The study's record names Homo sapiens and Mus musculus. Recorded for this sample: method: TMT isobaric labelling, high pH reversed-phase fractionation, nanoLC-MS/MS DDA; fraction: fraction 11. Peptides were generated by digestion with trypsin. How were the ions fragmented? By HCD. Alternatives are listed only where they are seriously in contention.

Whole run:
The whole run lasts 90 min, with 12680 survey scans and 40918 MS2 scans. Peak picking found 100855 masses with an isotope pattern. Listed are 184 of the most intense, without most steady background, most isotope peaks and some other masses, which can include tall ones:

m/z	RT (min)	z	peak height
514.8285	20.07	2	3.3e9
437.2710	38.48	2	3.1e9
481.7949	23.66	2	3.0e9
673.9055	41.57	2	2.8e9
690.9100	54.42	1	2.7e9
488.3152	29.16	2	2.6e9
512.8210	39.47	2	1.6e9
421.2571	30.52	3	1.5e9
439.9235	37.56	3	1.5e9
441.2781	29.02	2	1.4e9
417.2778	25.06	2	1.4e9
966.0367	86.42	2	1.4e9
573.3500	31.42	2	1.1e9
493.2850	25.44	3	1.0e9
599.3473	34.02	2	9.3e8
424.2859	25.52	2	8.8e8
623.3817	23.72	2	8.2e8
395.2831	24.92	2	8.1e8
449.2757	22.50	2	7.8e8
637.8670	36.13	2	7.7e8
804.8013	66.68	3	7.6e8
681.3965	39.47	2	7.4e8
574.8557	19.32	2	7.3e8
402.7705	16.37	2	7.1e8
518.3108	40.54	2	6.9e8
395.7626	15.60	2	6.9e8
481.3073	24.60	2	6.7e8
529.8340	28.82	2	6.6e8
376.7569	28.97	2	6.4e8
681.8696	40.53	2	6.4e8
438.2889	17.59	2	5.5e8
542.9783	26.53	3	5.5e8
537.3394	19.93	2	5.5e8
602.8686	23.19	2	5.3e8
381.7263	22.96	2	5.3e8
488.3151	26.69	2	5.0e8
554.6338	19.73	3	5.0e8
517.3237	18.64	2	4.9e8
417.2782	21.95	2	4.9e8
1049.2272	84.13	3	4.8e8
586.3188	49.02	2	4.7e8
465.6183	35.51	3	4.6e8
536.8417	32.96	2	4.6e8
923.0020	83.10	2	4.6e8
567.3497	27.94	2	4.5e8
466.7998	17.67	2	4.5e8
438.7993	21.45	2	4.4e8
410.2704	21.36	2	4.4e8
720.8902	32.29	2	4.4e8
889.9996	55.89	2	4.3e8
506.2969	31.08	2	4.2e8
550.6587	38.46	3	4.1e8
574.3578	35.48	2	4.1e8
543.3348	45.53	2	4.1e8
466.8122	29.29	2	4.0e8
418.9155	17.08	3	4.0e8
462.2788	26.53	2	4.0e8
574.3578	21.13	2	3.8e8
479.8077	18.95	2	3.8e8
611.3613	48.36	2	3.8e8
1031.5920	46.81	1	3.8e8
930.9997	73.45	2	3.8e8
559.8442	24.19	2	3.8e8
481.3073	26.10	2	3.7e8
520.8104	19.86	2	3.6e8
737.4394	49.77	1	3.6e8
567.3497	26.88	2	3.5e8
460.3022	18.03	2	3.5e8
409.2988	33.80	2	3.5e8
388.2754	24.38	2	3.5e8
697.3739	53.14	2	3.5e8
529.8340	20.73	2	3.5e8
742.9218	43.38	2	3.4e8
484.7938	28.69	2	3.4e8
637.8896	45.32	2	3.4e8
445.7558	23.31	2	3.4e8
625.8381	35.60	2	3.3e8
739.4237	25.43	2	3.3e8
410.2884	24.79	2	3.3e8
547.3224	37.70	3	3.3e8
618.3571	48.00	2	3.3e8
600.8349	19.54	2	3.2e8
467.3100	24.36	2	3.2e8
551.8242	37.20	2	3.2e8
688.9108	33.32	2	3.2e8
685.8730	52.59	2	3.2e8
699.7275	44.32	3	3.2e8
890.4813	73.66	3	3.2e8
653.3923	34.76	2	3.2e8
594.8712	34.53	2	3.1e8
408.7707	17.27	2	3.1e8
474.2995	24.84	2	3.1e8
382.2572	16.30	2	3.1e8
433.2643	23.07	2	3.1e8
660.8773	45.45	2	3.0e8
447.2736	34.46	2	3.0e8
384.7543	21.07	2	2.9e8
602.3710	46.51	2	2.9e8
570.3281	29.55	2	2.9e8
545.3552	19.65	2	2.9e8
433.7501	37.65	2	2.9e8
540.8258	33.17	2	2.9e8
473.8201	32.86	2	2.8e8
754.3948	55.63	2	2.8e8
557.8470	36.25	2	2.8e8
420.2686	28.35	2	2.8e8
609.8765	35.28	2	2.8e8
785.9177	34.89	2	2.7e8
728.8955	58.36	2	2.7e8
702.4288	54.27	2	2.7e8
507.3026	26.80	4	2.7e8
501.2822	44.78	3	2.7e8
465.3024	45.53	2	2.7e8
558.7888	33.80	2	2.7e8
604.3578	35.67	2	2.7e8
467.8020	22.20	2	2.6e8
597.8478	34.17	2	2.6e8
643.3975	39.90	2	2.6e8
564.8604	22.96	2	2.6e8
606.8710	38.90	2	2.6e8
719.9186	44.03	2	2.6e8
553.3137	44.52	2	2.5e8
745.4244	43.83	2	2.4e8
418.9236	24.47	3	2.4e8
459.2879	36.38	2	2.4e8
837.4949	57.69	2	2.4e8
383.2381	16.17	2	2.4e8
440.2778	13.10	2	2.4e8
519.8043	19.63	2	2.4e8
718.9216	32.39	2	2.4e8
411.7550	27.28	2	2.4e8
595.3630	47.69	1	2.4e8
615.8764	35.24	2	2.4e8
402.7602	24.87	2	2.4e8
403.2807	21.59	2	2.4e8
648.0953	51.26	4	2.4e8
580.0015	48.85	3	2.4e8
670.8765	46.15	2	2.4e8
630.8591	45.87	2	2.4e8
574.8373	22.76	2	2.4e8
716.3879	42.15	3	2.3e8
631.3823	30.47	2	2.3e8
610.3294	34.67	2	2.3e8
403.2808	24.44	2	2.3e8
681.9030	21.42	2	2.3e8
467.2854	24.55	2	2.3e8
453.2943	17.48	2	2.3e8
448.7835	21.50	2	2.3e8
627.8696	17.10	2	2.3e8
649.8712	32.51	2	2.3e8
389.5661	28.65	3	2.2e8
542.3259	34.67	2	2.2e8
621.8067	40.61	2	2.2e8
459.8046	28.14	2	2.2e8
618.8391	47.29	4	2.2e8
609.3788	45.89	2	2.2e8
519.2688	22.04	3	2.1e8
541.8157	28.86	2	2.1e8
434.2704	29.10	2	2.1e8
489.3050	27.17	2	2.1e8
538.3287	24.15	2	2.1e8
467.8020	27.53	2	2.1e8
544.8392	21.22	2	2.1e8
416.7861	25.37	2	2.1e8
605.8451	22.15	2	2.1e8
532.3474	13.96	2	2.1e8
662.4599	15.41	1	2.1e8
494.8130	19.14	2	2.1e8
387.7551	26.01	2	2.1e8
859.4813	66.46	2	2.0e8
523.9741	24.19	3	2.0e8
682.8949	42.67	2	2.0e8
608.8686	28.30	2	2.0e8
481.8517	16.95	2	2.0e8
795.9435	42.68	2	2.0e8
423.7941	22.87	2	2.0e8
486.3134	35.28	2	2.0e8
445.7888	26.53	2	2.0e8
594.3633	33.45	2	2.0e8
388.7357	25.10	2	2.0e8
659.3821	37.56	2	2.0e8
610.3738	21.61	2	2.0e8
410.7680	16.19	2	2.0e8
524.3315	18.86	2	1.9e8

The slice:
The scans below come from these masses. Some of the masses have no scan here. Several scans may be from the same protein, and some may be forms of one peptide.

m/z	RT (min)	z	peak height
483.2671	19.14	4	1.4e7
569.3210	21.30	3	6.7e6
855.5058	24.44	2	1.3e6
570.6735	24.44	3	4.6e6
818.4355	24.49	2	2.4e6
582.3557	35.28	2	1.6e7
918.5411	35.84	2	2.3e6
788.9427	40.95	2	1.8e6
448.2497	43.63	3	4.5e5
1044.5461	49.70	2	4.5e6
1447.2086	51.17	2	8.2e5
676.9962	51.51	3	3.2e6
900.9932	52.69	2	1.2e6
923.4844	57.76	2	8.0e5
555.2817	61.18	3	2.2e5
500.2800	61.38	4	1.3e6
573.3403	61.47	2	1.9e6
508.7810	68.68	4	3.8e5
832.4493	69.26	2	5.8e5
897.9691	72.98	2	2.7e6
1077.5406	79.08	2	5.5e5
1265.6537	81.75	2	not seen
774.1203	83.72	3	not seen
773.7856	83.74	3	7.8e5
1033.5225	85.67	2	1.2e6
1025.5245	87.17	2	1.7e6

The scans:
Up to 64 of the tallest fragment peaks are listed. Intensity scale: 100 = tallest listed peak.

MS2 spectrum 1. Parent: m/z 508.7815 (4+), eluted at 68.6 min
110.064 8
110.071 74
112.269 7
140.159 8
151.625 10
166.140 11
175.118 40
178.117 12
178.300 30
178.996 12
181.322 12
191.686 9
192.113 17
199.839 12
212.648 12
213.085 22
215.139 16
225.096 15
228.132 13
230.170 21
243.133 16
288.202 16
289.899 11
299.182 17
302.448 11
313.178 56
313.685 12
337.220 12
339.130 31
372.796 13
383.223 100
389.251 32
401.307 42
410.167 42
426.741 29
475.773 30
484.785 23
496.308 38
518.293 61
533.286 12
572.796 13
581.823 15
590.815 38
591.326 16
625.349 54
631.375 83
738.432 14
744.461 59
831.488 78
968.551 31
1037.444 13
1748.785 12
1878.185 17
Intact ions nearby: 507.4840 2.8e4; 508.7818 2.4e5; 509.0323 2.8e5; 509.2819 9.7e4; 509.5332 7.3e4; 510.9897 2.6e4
Peak annotations:
175.118	y1
288.202	y2
389.251	y3
518.293	y4
631.375	y5
744.461	y6
831.488	y7
968.551	y8
484.785	y8^2
590.815	y10^2
383.223	b1
192.113	b1^2
496.308	b2
625.349	b3
313.178	b3^2
738.432	b4
426.741	b5^2
475.773	y8-18^2
533.286	y9-18^2
581.823	y10-18^2
213.085	internal-PD
215.139	internal-TL
225.096	internal-HS
228.132	internal-IN
243.133	internal-LE
110.071	imm. H
230.170	intact tag
Best candidate: (tmt)-H(ox)LEINPDHSIIETLR
Assignment confidence: high
Protein: Heat shock protein HSP 90-alpha (Hsp90aa1, P07901)

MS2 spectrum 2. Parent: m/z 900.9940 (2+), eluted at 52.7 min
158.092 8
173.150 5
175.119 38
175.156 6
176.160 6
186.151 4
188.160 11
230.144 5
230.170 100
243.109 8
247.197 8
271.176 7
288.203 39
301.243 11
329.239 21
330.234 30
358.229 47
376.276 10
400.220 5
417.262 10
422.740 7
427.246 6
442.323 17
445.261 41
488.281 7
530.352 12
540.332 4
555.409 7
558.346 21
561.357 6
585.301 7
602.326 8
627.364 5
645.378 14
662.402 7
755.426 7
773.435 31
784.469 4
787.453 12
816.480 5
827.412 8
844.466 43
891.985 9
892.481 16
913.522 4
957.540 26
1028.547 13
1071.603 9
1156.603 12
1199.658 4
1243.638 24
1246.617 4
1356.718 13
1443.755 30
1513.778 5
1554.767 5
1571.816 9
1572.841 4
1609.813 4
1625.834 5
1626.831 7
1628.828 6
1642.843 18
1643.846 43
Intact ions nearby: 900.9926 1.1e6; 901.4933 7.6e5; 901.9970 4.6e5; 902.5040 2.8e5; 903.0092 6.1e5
Peak annotations:
175.119	y1
288.203	y2
488.281	y4
602.326	y5
1028.547	y9
1156.603	y10
1243.638	y11
1356.718	y12
1443.755	y13
358.229	b1
445.261	b2
558.346	b3
645.378	b4
773.435	b5
844.466	b6
1071.603	b8
1199.658	b9
1513.778	b12
158.092	y1-17
271.176	y2-17
400.220	y3-17
585.301	y5-17
427.246	b2-18
540.332	b3-18
627.364	b4-18
755.426	b5-18
330.234	a1
417.262	a2
530.352	a3
816.480	a6
891.985	p-18^2
892.481	p-17^2
243.109	internal-NQ
230.170	intact tag
Best candidate: (tmt)-QSLSQALNQNAELR
Assignment confidence: very high
Protein: Oxysterol-binding protein-related protein 6 (Osbpl6, Q8BXR9)
Likely co-fragmented peptide: (tmt)-VLIGGDETPEGQK(tmt) (2+), giving y1 376.276, b2 442.323, b3 555.409, y3 561.357, y5 787.453, b7 913.522, y10 1246.617

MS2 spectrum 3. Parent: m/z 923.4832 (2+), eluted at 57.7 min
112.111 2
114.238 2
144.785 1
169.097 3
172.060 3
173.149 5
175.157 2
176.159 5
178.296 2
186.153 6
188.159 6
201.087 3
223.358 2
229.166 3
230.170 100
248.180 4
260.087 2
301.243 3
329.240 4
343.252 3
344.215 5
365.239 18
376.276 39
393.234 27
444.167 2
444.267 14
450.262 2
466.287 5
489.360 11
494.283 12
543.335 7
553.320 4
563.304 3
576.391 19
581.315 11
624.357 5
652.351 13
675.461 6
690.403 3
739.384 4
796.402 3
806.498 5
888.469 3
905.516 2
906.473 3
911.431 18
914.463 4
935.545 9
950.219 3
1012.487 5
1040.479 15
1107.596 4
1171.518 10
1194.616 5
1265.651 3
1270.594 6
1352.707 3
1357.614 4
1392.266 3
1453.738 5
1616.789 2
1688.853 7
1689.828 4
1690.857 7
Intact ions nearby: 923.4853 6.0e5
Peak annotations:
376.276	y1
489.360	y2
576.391	y3
675.461	y4
806.498	y5
935.545	y6
1107.596	y8
1194.616	y9
1265.651	y10
1352.707	y11
1453.738	y12
393.234	b1
494.283	b2
581.315	b3
652.351	b4
739.384	b5
796.402	b6
911.431	b7
1040.479	b8
1171.518	b9
1270.594	b10
1357.614	b11
563.304	b3-18
365.239	a1
466.287	a2
553.320	a3
624.357	a4
260.087	internal-SGD
230.170	intact tag
Best candidate: (tmt)-YTSASGDEMVSLK(tmt)
Assignment confidence: very high
Protein: Heat shock protein HSP 90-alpha (Hsp90aa1, P07901)

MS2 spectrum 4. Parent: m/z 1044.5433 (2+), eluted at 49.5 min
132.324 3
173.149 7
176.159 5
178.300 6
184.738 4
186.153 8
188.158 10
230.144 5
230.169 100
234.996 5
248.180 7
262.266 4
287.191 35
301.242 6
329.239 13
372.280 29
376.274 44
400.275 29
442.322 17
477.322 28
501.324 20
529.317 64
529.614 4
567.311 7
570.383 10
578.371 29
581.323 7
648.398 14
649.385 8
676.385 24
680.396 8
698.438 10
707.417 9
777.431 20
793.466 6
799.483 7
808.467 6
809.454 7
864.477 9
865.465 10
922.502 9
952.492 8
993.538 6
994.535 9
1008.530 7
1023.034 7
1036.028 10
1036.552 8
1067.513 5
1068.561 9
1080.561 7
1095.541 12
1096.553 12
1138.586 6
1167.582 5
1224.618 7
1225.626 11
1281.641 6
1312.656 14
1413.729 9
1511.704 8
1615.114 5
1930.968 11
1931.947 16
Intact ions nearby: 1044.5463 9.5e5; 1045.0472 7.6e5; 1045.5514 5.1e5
Peak annotations:
376.274	y1
477.322	y2
578.371	y3
707.417	y4
808.467	y5
922.502	y6
993.538	y7
1080.561	y8
1224.618	y10
287.191	b1
400.275	b2
529.317	b3
676.385	b4
777.431	b5
1095.541	b9
372.280	a2
501.324	a3
1036.028	p-17^2
230.169	intact tag
1096.553	b9+i
Best candidate: (tmt)-GLEFTSSGSANTETTK(tmt)
Assignment confidence: very high
Protein: Non-selective voltage-gated ion channel VDAC1 (Vdac1, Q60932)

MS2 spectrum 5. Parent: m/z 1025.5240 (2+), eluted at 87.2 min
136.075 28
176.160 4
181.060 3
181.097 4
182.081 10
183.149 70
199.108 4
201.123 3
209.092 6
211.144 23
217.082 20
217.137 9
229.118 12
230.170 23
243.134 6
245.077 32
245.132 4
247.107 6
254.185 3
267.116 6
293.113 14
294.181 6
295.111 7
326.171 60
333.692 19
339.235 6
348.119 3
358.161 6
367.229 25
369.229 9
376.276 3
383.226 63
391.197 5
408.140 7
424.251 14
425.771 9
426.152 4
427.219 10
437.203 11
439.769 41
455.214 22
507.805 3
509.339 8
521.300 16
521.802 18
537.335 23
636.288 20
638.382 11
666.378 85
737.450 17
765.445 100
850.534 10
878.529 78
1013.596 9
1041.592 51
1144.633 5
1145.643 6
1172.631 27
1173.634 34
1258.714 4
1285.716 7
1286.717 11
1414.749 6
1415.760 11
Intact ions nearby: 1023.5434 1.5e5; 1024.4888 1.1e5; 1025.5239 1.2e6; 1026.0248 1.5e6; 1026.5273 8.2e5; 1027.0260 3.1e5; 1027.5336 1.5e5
Peak annotations:
182.081	y1
426.152	y3
636.288	y5
367.229	b1
424.251	b2
537.335	b3
666.378	b4
765.445	b5
878.529	b6
1041.592	b7
521.300	b7^2
1172.631	b8
1285.716	b9
1414.749	b10
293.113	y2-18
408.140	y3-18
339.235	a1
509.339	a3
638.382	a4
737.450	a5
850.534	a6
1013.596	a7
1144.633	a8
183.149	internal-PI-28
201.123	internal-EV-28
211.144	internal-PI
217.082	internal-DE-28
217.137	internal-MI-28
229.118	internal-EV
243.134	internal-LE
245.077	internal-DE
245.132	internal-MI
267.116	internal-YM-28
295.111	internal-YM
326.171	internal-PID
358.161	internal-IDE
455.214	internal-EPID
136.075	imm. Y
230.170	intact tag
521.802	b7^2+i
1145.643	a8+i
1173.634	b8+i
1286.717	b9+i
Best candidate: (tmt)-HGLEVIYMIEPIDEY
Assignment confidence: very high
Protein: Heat shock protein HSP 90-alpha (Hsp90aa1, P07901)

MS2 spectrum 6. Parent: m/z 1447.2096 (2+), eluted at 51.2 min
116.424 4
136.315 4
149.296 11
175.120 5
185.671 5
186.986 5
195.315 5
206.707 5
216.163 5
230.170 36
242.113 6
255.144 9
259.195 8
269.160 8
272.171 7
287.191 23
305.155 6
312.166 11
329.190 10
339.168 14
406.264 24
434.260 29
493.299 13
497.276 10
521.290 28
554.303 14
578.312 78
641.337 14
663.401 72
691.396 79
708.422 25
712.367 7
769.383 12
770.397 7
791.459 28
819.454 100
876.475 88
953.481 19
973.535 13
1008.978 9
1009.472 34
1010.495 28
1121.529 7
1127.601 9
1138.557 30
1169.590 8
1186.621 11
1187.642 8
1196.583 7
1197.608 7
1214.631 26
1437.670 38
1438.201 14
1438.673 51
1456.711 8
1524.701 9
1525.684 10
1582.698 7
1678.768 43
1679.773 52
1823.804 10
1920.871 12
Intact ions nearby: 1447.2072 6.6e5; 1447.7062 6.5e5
Peak annotations: none
Best candidate: unassigned

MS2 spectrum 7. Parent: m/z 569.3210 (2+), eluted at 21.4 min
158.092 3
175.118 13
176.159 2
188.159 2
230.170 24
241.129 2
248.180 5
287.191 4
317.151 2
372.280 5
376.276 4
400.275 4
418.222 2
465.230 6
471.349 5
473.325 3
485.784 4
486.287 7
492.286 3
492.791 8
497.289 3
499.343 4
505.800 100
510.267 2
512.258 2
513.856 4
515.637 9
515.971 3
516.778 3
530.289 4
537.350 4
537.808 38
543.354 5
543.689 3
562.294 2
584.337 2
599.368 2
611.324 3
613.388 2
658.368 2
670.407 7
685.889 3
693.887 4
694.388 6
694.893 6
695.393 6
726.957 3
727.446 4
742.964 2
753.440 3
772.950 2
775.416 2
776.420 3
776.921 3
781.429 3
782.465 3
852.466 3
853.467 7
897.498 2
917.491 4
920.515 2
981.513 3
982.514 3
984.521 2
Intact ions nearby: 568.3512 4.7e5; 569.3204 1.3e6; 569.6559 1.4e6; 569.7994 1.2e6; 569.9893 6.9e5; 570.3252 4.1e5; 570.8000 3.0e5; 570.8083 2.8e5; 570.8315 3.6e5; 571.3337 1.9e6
Peak annotations: none
Best candidate: not identified

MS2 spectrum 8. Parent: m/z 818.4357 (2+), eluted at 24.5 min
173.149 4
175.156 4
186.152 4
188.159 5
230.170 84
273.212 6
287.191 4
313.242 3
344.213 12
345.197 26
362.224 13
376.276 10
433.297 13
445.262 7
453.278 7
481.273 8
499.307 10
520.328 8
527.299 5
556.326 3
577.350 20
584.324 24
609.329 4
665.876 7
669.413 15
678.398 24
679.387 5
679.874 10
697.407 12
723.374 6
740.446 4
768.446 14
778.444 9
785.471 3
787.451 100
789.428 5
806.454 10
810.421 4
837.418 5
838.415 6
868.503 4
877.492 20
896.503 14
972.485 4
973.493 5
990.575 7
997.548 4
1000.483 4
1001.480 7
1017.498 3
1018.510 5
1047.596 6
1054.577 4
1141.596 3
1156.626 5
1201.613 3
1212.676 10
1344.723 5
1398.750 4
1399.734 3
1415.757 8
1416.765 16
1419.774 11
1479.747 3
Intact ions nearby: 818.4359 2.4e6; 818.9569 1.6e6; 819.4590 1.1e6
Peak annotations:
287.191	b1
344.213	b2
481.273	b3
609.329	b4
723.374	b5
837.418	b6
1000.483	b7
453.278	a3
972.485	a7
230.170	intact tag
973.493	a7+i
Best candidate: (tmt)-GGHQNNYK(tmt)PY
Assignment confidence: high
Protein: Heterogeneous nuclear ribonucleoprotein A/B (Hnrnpab, Q99020)

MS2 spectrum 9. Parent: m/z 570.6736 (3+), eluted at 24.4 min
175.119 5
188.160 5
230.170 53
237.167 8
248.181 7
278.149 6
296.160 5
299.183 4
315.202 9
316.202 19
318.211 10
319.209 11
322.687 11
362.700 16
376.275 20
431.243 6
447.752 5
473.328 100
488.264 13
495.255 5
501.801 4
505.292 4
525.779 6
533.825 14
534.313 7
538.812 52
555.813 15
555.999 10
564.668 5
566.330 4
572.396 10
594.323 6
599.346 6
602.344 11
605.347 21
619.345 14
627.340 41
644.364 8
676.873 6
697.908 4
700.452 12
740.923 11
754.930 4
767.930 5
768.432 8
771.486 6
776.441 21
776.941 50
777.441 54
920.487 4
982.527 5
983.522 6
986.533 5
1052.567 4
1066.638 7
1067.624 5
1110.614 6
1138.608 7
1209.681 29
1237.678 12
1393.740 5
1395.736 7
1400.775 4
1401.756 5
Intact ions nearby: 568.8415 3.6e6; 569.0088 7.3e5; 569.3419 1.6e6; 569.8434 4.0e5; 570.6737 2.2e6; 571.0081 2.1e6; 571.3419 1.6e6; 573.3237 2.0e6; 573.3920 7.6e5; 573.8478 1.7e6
Peak annotations:
376.275	y1
473.328	y2
237.167	y2^2
572.396	y3
700.452	y5
771.486	y6
1066.638	y9
533.825	y9^2
431.243	b2
488.264	b3
644.364	b4
322.687	b4^2
1138.608	b10
1237.678	b11
619.345	b11^2
627.340	b4-17
362.700	b5-17^2
525.779	b9-17^2
1110.614	a10
1209.681	a11
564.668	p-18^3
278.149	internal-PPT-18
296.160	internal-PPT
495.255	internal-PPTAGA
230.170	intact tag
Best candidate: (tmt)-SNGRPPTAGAVPK(tmt)
Assignment confidence: very high
Protein: Mechanosensitive cation channel TMEM63B (Tmem63b, Q3TWI9)

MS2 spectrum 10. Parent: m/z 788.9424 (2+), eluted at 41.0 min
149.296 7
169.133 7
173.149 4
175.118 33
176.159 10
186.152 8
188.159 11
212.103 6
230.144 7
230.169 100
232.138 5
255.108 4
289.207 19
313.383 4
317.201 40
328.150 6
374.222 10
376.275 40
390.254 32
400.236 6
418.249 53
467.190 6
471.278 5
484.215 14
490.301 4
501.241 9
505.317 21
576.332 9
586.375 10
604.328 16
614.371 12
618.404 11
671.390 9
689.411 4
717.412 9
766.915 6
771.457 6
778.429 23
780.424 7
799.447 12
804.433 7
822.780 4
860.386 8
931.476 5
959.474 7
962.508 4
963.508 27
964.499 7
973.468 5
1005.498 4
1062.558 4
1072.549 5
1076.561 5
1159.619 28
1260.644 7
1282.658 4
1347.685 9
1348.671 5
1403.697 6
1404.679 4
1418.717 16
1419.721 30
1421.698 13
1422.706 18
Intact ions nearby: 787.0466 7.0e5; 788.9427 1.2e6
Peak annotations:
376.275	y1
505.317	y2
618.404	y3
778.429	y4
963.508	y6
1159.619	y8
317.201	b1
418.249	b2
614.371	b4
671.390	b5
799.447	b6
959.474	b7
400.236	b2-18
289.207	a1
390.254	a2
586.375	a4
771.457	a6
780.424	p-17^2
230.169	intact tag
Best candidate: (tmt)-STPVGQC(cam)LEK(tmt)
Assignment confidence: very high
Protein: TOM1-like protein 2 (Tom1l2, Q5SRX1)

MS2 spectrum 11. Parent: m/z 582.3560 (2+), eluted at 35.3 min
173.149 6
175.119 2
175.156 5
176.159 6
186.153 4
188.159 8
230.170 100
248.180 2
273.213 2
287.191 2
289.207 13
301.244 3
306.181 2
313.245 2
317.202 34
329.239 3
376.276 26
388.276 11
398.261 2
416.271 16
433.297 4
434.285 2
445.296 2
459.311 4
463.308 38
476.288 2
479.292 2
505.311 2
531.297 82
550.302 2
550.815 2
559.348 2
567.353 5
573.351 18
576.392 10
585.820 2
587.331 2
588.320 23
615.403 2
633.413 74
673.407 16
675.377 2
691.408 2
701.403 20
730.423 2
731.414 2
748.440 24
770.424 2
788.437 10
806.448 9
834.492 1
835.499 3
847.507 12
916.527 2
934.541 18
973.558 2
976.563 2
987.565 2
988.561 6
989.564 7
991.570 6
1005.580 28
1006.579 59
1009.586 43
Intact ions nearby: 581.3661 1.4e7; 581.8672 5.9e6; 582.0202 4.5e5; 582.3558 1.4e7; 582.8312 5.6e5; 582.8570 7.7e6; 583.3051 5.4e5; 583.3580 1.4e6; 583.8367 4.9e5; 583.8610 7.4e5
Peak annotations:
376.276	y1
463.308	y2
576.392	y3
633.413	y4
748.440	y5
847.507	y6
317.202	b1
416.271	b2
531.297	b3
588.320	b4
701.403	b5
788.437	b6
445.296	y2-18
615.403	y4-18
730.423	y5-18
731.414	y5-17
398.261	b2-18
770.424	b6-18
289.207	a1
388.276	a2
673.407	a5
573.351	p-18^2
230.170	intact tag
Best candidate: (tmt)-SVDGISK(tmt)
Assignment confidence: very high
Protein: Serine/threonine-protein phosphatase 1 regulatory subunit 10 (Ppp1r10, Q80W00)

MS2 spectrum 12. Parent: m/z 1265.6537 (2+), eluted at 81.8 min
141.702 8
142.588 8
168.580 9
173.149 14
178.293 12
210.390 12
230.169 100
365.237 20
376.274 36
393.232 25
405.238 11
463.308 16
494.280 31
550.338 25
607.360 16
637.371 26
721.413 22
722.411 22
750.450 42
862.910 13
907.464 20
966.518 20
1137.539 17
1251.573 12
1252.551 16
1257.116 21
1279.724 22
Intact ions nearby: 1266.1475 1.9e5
Peak annotations:
376.274	y1
463.308	y2
550.338	y3
637.371	y4
750.450	y5
966.518	y7
1279.724	y10
393.232	b1
494.280	b2
607.360	b3
721.413	b4
907.464	b6
1251.573	b9
365.237	a1
1257.116	p-17^2
230.169	intact tag
Best candidate: (tmt)-YTLNADNDDSLLTDISSSK(tmt)
Assignment confidence: very high
Protein: N-acetyltransferase ESCO2 (Esco2, Q8CIB9)

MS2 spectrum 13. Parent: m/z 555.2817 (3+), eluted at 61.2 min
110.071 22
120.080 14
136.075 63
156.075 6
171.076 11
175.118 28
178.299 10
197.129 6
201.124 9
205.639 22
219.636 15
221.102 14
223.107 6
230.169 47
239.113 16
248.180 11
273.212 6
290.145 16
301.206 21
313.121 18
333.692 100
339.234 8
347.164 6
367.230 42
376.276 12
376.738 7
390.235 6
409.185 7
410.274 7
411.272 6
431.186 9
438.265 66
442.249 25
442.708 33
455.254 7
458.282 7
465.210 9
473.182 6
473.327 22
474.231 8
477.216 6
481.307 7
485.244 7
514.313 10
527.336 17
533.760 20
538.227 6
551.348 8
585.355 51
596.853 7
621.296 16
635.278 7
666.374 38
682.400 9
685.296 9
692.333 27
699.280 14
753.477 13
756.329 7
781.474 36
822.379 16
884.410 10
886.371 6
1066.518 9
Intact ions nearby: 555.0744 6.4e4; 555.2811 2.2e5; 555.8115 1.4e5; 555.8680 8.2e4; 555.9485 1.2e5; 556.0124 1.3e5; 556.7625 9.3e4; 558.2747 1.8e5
Peak annotations:
175.118	y1
290.145	y2
538.227	y4
685.296	y5
756.329	y6
301.206	b1
438.265	b2
219.636	b2^2
551.348	b3
666.374	b4
333.692	b4^2
390.235	b5^2
474.231	y4-64
621.296	y5-64
692.333	y6-64
273.212	a1
410.274	a2
110.071	imm. H
120.080	imm. F
230.169	intact tag
Best candidate: (tmt)-AHLDIEAFTM(ox)DR
Assignment confidence: very high
Protein: Argininosuccinate synthase (Ass1, P16460)

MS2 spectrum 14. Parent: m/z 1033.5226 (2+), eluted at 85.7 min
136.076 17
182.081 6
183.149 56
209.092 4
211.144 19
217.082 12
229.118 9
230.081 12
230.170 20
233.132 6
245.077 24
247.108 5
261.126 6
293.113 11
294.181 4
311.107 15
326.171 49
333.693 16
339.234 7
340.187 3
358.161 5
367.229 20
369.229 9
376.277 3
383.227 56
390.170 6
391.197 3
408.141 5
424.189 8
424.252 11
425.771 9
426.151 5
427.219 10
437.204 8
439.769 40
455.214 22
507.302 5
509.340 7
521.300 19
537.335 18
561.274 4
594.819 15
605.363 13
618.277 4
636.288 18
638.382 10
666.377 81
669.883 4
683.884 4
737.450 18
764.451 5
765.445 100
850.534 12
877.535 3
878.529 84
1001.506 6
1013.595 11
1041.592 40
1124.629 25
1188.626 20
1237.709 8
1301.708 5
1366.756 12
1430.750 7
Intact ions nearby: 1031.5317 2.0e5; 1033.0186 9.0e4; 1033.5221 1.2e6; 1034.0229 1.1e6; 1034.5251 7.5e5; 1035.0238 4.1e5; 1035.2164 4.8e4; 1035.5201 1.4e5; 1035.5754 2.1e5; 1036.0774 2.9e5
Relative to scan 5, this peptide measures about 16.00 Da heavier. Shared peaks include scan 5's b4, b5, b6, b7, b7^2, y1, y3 and y5. Moved by the same mass: that scan's b8 to 1188.626, b9 to 1301.708, b10 to 1430.750.
Peak annotations:
182.081	y1
426.151	y3
636.288	y5
367.229	b1
424.252	b2
537.335	b3
666.377	b4
765.445	b5
878.529	b6
1041.592	b7
521.300	b7^2
1188.626	b8
594.819	b8^2
1301.708	b9
1430.750	b10
293.113	y2-18
408.141	y3-18
618.277	y5-18
1124.629	b8-64
1237.709	b9-64
1366.756	b10-64
339.234	a1
509.340	a3
638.382	a4
737.450	a5
850.534	a6
1013.595	a7
183.149	internal-PI-28
211.144	internal-PI
217.082	internal-DE-28
229.118	internal-EV
233.132	internal-M(ox)I-28
245.077	internal-DE
261.126	internal-M(ox)I
311.107	internal-YM(ox)
326.171	internal-PID
340.187	internal-IEP
358.161	internal-IDE
390.170	internal-M(ox)IE
424.189	internal-IYM(ox)
455.214	internal-EPID
136.076	imm. Y
230.170	intact tag
Best candidate: (tmt)-HGLEVIYM(ox)IEPIDEY
Assignment confidence: very high
Protein: Heat shock protein HSP 90-alpha (Hsp90aa1, P07901)

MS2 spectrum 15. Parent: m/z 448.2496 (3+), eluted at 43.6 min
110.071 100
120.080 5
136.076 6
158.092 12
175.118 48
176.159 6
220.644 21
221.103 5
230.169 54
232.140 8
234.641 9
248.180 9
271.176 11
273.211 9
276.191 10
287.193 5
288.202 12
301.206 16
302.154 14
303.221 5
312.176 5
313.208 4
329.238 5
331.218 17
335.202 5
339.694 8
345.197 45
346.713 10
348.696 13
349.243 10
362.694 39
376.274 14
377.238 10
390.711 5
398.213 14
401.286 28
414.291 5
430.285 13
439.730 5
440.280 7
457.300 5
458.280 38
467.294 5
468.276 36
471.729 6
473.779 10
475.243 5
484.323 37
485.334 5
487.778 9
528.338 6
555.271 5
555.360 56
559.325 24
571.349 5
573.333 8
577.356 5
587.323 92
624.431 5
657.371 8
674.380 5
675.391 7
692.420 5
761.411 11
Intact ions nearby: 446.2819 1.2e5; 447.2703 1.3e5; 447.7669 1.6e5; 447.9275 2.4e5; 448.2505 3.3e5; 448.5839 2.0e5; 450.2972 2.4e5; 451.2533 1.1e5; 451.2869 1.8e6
Peak annotations:
175.118	y1
288.202	y2
401.286	y3
345.197	b1
458.280	b2
587.323	b3
362.694	b4^2
398.213	b5^2
471.729	b6^2
158.092	y1-17
271.176	y2-17
484.323	y4-64
555.360	y5-64
692.420	y6-64
430.285	a2
559.325	a3
110.071	imm. H
230.169	intact tag
Best candidate: (tmt)-DLEHAM(ox)LLR
Assignment confidence: very high
Protein: Serine/threonine-protein kinase TAO1 (Taok1, Q5F2E8)

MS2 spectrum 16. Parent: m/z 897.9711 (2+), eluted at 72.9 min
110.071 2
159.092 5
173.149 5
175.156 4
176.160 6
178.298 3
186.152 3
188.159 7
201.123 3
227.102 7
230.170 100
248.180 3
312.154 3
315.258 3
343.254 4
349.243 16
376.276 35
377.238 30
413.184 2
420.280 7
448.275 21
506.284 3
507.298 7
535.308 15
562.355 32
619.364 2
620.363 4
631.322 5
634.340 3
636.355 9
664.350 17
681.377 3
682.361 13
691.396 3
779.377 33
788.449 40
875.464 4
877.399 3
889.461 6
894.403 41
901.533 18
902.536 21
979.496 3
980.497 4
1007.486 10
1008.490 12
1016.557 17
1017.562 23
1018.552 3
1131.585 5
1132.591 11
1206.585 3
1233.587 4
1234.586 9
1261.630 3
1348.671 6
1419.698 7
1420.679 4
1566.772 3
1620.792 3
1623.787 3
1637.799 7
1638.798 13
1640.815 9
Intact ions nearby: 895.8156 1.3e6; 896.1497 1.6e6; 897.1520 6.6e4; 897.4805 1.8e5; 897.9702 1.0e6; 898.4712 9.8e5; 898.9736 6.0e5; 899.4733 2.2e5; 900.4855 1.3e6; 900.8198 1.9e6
Peak annotations:
376.276	y1
562.355	y2
691.396	y3
788.449	y4
901.533	y5
1016.557	y6
1131.585	y7
377.238	b1
448.275	b2
535.308	b3
664.350	b4
779.377	b5
894.403	b6
1007.486	b7
1233.587	b9
349.243	a1
420.280	a2
636.355	a4
979.496	a7
889.461	p-17^2
227.102	internal-PE
413.184	internal-PEW
159.092	imm. W
230.170	intact tag
1008.490	b7+i
Best candidate: (tmt)-FASEN(deam)DLPEWK(tmt)
Assignment confidence: very high
Protein: Ran-specific GTPase-activating protein (Ranbp1, P34022)

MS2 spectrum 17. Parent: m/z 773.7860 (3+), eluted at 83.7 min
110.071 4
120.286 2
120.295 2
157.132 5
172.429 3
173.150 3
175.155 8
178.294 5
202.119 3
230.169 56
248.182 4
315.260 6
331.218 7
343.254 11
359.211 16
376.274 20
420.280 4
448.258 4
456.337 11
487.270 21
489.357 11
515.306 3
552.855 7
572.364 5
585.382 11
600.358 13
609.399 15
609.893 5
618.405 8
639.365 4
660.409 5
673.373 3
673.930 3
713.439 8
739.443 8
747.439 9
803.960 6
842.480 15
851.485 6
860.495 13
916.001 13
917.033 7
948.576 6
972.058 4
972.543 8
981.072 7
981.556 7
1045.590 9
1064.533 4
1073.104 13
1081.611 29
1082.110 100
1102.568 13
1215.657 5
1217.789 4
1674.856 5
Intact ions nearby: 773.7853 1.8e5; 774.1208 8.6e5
Peak annotations:
376.274	y1
489.357	y2
618.405	y3
747.439	y4
552.855	y5^2
1217.789	y6
609.399	y6^2
673.930	y7^2
739.443	y8^2
803.960	y9^2
860.495	y10^2
917.033	y11^2
981.072	y12^2
359.211	b1
487.270	b2
600.358	b3
713.439	b4
842.480	b5
1102.568	b7
1215.657	b8
851.485	b10^2
916.001	b11^2
972.543	b12^2
972.058	y12-18^2
331.218	a1
572.364	a3
230.169	intact tag
Best candidate: (tmt)-EQIIEMELK(tmt)EEIK(tmt)
Assignment confidence: very high
Protein: Stalled ribosome sensor GCN1 (Gcn1, E9PVA8)

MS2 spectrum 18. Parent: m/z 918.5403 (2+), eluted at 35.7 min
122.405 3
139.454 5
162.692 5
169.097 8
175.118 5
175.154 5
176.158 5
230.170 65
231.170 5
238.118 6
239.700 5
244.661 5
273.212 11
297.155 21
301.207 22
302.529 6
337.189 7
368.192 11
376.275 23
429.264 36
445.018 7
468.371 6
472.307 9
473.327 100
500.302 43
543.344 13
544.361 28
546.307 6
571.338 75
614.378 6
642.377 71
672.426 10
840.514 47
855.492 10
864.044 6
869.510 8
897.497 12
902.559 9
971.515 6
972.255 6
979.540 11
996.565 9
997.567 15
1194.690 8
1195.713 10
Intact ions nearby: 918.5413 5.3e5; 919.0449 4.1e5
Peak annotations:
376.275	y1
473.327	y2
544.361	y3
672.426	y4
840.514	y6
301.207	b1
429.264	b2
500.302	b3
571.338	b4
642.377	b5
897.497	b8
996.565	b9
979.540	b9-17
273.212	a1
472.307	a3
543.344	a4
614.378	a5
169.097	internal-AP
297.155	internal-PAQ
368.192	internal-PAQA
230.170	intact tag
Best candidate: (tmt)-AQAAAPASVPAQAPK(tmt)
Assignment confidence: very high
Protein: Large ribosomal subunit protein eL29 (RPL29, P47914, Homo sapiens)

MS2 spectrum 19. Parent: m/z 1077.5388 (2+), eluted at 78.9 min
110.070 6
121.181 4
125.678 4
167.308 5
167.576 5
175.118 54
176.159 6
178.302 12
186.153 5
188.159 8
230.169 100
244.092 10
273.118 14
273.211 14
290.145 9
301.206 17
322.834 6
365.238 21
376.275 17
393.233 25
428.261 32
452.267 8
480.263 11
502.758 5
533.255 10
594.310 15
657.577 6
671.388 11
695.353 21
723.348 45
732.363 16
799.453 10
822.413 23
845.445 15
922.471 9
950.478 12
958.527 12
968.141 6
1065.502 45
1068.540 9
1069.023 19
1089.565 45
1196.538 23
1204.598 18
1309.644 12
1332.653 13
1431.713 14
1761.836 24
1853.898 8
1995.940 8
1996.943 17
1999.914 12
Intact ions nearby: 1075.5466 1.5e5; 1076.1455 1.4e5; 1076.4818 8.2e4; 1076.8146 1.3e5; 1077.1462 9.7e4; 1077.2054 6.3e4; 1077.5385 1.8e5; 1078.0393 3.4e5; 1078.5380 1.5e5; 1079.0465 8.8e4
Peak annotations:
175.118	y1
290.145	y2
732.363	y7
845.445	y8
958.527	y9
1089.565	y10
1204.598	y11
1332.653	y12
1431.713	y13
1761.836	y16
393.233	b1
480.263	b2
594.310	b3
723.348	b4
822.413	b5
950.478	b6
1065.502	b7
1196.538	b8
1309.644	b9
273.118	y2-17
365.238	a1
452.267	a2
695.353	a4
1068.540	p-18^2
1069.023	p-17^2
244.092	internal-NE
230.169	intact tag
Best candidate: (tmt)-YSNEVQDMILSNAVADR
Assignment confidence: very high
Protein: Stalled ribosome sensor GCN1 (Gcn1, E9PVA8)

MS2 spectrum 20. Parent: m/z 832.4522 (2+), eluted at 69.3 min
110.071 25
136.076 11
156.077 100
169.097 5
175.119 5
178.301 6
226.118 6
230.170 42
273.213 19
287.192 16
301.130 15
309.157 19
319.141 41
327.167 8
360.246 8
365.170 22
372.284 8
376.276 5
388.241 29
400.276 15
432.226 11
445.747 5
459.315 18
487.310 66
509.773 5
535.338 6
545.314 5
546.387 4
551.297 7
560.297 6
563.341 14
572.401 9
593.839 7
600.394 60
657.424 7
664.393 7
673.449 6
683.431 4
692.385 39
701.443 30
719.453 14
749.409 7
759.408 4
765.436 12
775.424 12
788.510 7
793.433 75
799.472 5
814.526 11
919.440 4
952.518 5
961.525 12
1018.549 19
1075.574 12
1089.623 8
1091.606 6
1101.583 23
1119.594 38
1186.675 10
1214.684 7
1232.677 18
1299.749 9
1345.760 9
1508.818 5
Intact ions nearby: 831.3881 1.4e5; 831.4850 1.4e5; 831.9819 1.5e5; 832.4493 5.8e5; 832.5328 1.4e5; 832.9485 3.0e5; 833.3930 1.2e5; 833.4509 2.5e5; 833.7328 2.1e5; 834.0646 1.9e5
Peak annotations:
156.077	y1
319.141	y2
432.226	y3
545.314	y4
287.192	b1
400.276	b2
563.341	b3
692.385	b4
793.433	b5
961.525	b7
1018.549	b8
1119.594	b9
1232.677	b10
1345.760	b11
1508.818	b12
301.130	y2-18
775.424	b5-18
1101.583	b9-18
372.284	a2
664.393	a4
765.436	a5
169.097	internal-PA
226.118	internal-PAG
327.167	internal-TPAG
110.071	imm. H
136.076	imm. Y
230.170	intact tag
Best candidate: (tmt)-GIYETPAGTILYH
Assignment confidence: very high
Protein: Argininosuccinate synthase (Ass1, P16460)

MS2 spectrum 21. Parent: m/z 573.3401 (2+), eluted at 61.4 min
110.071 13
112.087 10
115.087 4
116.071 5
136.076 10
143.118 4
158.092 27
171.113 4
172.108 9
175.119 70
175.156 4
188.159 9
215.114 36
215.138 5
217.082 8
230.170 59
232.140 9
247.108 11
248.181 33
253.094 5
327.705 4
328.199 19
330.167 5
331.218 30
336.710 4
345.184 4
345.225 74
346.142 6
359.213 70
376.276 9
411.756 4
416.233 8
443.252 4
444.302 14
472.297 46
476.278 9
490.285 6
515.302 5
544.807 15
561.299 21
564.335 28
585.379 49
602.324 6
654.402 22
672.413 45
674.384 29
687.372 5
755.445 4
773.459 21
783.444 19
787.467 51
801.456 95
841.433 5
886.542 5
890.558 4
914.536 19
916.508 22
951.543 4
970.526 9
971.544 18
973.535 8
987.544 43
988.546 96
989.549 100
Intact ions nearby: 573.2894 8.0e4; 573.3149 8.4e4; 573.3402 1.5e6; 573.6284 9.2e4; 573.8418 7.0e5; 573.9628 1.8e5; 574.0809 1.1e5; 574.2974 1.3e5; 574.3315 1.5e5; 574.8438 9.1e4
Peak annotations:
175.119	y1
232.140	y2
345.225	y3
561.299	y5
674.384	y6
787.467	y7
359.213	b1
472.297	b2
585.379	b3
672.413	b4
801.456	b5
914.536	b6
158.092	y1-17
215.114	y2-17
328.199	y3-17
654.402	b4-18
783.444	b5-18
331.218	a1
444.302	a2
773.459	a5
886.542	a6
564.335	p-18^2
143.118	internal-LG-28
171.113	internal-LG
217.082	internal-SE
330.167	internal-LSE
443.252	internal-ILSE
112.087	imm. R-17
230.170	intact tag
Best candidate: (tmt)-EILSELGR
Assignment confidence: very high
Protein: Stalled ribosome sensor GCN1 (Gcn1, E9PVA8)

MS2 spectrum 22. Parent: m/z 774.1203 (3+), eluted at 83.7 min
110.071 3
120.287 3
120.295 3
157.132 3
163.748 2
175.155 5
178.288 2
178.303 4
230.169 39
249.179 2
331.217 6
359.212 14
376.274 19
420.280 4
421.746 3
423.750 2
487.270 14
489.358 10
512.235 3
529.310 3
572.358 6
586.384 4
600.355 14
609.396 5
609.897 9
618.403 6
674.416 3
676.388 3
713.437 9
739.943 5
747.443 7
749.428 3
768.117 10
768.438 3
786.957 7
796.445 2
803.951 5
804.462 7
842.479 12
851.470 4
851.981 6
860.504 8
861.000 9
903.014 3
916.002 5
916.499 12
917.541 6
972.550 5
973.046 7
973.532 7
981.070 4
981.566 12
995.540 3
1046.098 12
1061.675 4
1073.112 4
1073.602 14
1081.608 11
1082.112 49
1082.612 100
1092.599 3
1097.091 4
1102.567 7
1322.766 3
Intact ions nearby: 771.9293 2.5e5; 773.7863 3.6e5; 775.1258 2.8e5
Peak annotations:
376.274	y1
489.358	y2
618.403	y3
747.443	y4
609.396	y6^2
803.951	y9^2
860.504	y10^2
981.070	y12^2
359.212	b1
487.270	b2
600.355	b3
713.437	b4
842.479	b5
973.532	b6
1102.567	b7
786.957	b9^2
851.470	b10^2
916.002	b11^2
972.550	b12^2
851.981	y10-17^2
331.217	a1
572.358	a3
768.117	p-17^3
230.169	intact tag
609.897	y6^2+i
861.000	y10^2+i
916.499	b11^2+i
973.046	b12^2+i
981.566	y12^2+i
Best candidate: (tmt)-EQIIEMELK(tmt)EEIK(tmt) isolated at M+1
Assignment confidence: very high
Protein: Stalled ribosome sensor GCN1 (Gcn1, E9PVA8)

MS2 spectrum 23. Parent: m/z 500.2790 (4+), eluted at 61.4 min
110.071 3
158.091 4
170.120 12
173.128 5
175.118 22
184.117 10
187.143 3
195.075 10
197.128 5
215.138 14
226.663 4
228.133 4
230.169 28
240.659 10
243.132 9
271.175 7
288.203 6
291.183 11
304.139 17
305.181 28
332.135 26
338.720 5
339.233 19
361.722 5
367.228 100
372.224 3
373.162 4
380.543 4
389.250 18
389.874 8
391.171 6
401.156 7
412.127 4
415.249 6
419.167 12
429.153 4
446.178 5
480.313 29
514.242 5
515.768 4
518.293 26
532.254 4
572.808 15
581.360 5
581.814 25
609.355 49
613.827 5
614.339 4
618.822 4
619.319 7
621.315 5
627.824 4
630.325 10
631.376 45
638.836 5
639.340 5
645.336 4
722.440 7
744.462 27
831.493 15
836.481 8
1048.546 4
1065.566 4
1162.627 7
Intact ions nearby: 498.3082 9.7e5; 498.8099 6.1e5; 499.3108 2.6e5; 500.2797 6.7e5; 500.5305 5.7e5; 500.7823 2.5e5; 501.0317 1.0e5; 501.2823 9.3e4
Peak annotations: none
Best candidate: not identified

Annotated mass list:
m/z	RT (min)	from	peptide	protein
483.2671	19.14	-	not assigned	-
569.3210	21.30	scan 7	not assigned	-
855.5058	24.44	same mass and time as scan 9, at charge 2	(tmt)-SNGRPPTAGAVPK(tmt)	Tmem63b
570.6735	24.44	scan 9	(tmt)-SNGRPPTAGAVPK(tmt)	Tmem63b
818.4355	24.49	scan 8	(tmt)-GGHQNNYK(tmt)PY	Hnrnpab
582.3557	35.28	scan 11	(tmt)-SVDGISK(tmt)	Ppp1r10
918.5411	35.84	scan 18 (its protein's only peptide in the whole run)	(tmt)-AQAAAPASVPAQAPK(tmt)	RPL29 (rests on one peptide)
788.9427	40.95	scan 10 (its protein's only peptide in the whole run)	(tmt)-STPVGQC(cam)LEK(tmt)	Tom1l2 (rests on one peptide)
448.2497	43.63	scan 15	(tmt)-DLEHAM(ox)LLR	Taok1
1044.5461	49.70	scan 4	(tmt)-GLEFTSSGSANTETTK(tmt)	Vdac1
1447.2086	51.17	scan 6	not assigned	-
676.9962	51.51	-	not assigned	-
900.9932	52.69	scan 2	(tmt)-QSLSQALNQNAELR	Osbpl6
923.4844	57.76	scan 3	(tmt)-YTSASGDEMVSLK(tmt)	Hsp90aa1
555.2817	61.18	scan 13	(tmt)-AHLDIEAFTM(ox)DR	Ass1
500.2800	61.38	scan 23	not assigned	-
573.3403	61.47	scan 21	(tmt)-EILSELGR	Gcn1
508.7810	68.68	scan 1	(tmt)-H(ox)LEINPDHSIIETLR	Hsp90aa1
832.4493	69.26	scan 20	(tmt)-GIYETPAGTILYH	Ass1
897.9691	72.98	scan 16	(tmt)-FASEN(deam)DLPEWK(tmt)	Ranbp1
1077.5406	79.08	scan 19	(tmt)-YSNEVQDMILSNAVADR	Gcn1
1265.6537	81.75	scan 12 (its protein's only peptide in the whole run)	(tmt)-YTLNADNDDSLLTDISSSK(tmt)	Esco2 (rests on one peptide)
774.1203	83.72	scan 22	(tmt)-EQIIEMELK(tmt)EEIK(tmt) isolated at M+1	Gcn1
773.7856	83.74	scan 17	(tmt)-EQIIEMELK(tmt)EEIK(tmt)	Gcn1
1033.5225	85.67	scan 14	(tmt)-HGLEVIYM(ox)IEPIDEY	Hsp90aa1
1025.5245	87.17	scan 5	(tmt)-HGLEVIYMIEPIDEY	Hsp90aa1

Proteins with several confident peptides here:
- Scans 1, 3, 5 and 14: 3 peptides of Heat shock protein HSP 90-alpha (Hsp90aa1, P07901). These scans cover residues 467-479, 515-529 and 634-648 of its 733 residues.
- Scans 13 and 20: 2 peptides of Argininosuccinate synthase (Ass1, P16460). These scans cover residues 280-304 of its 412 residues.
- Scans 17, 19, 21 and 22: 3 peptides of Stalled ribosome sensor GCN1 (Gcn1, E9PVA8). These scans cover residues 28-35, 803-815 and 2505-2521 of its 2671 residues.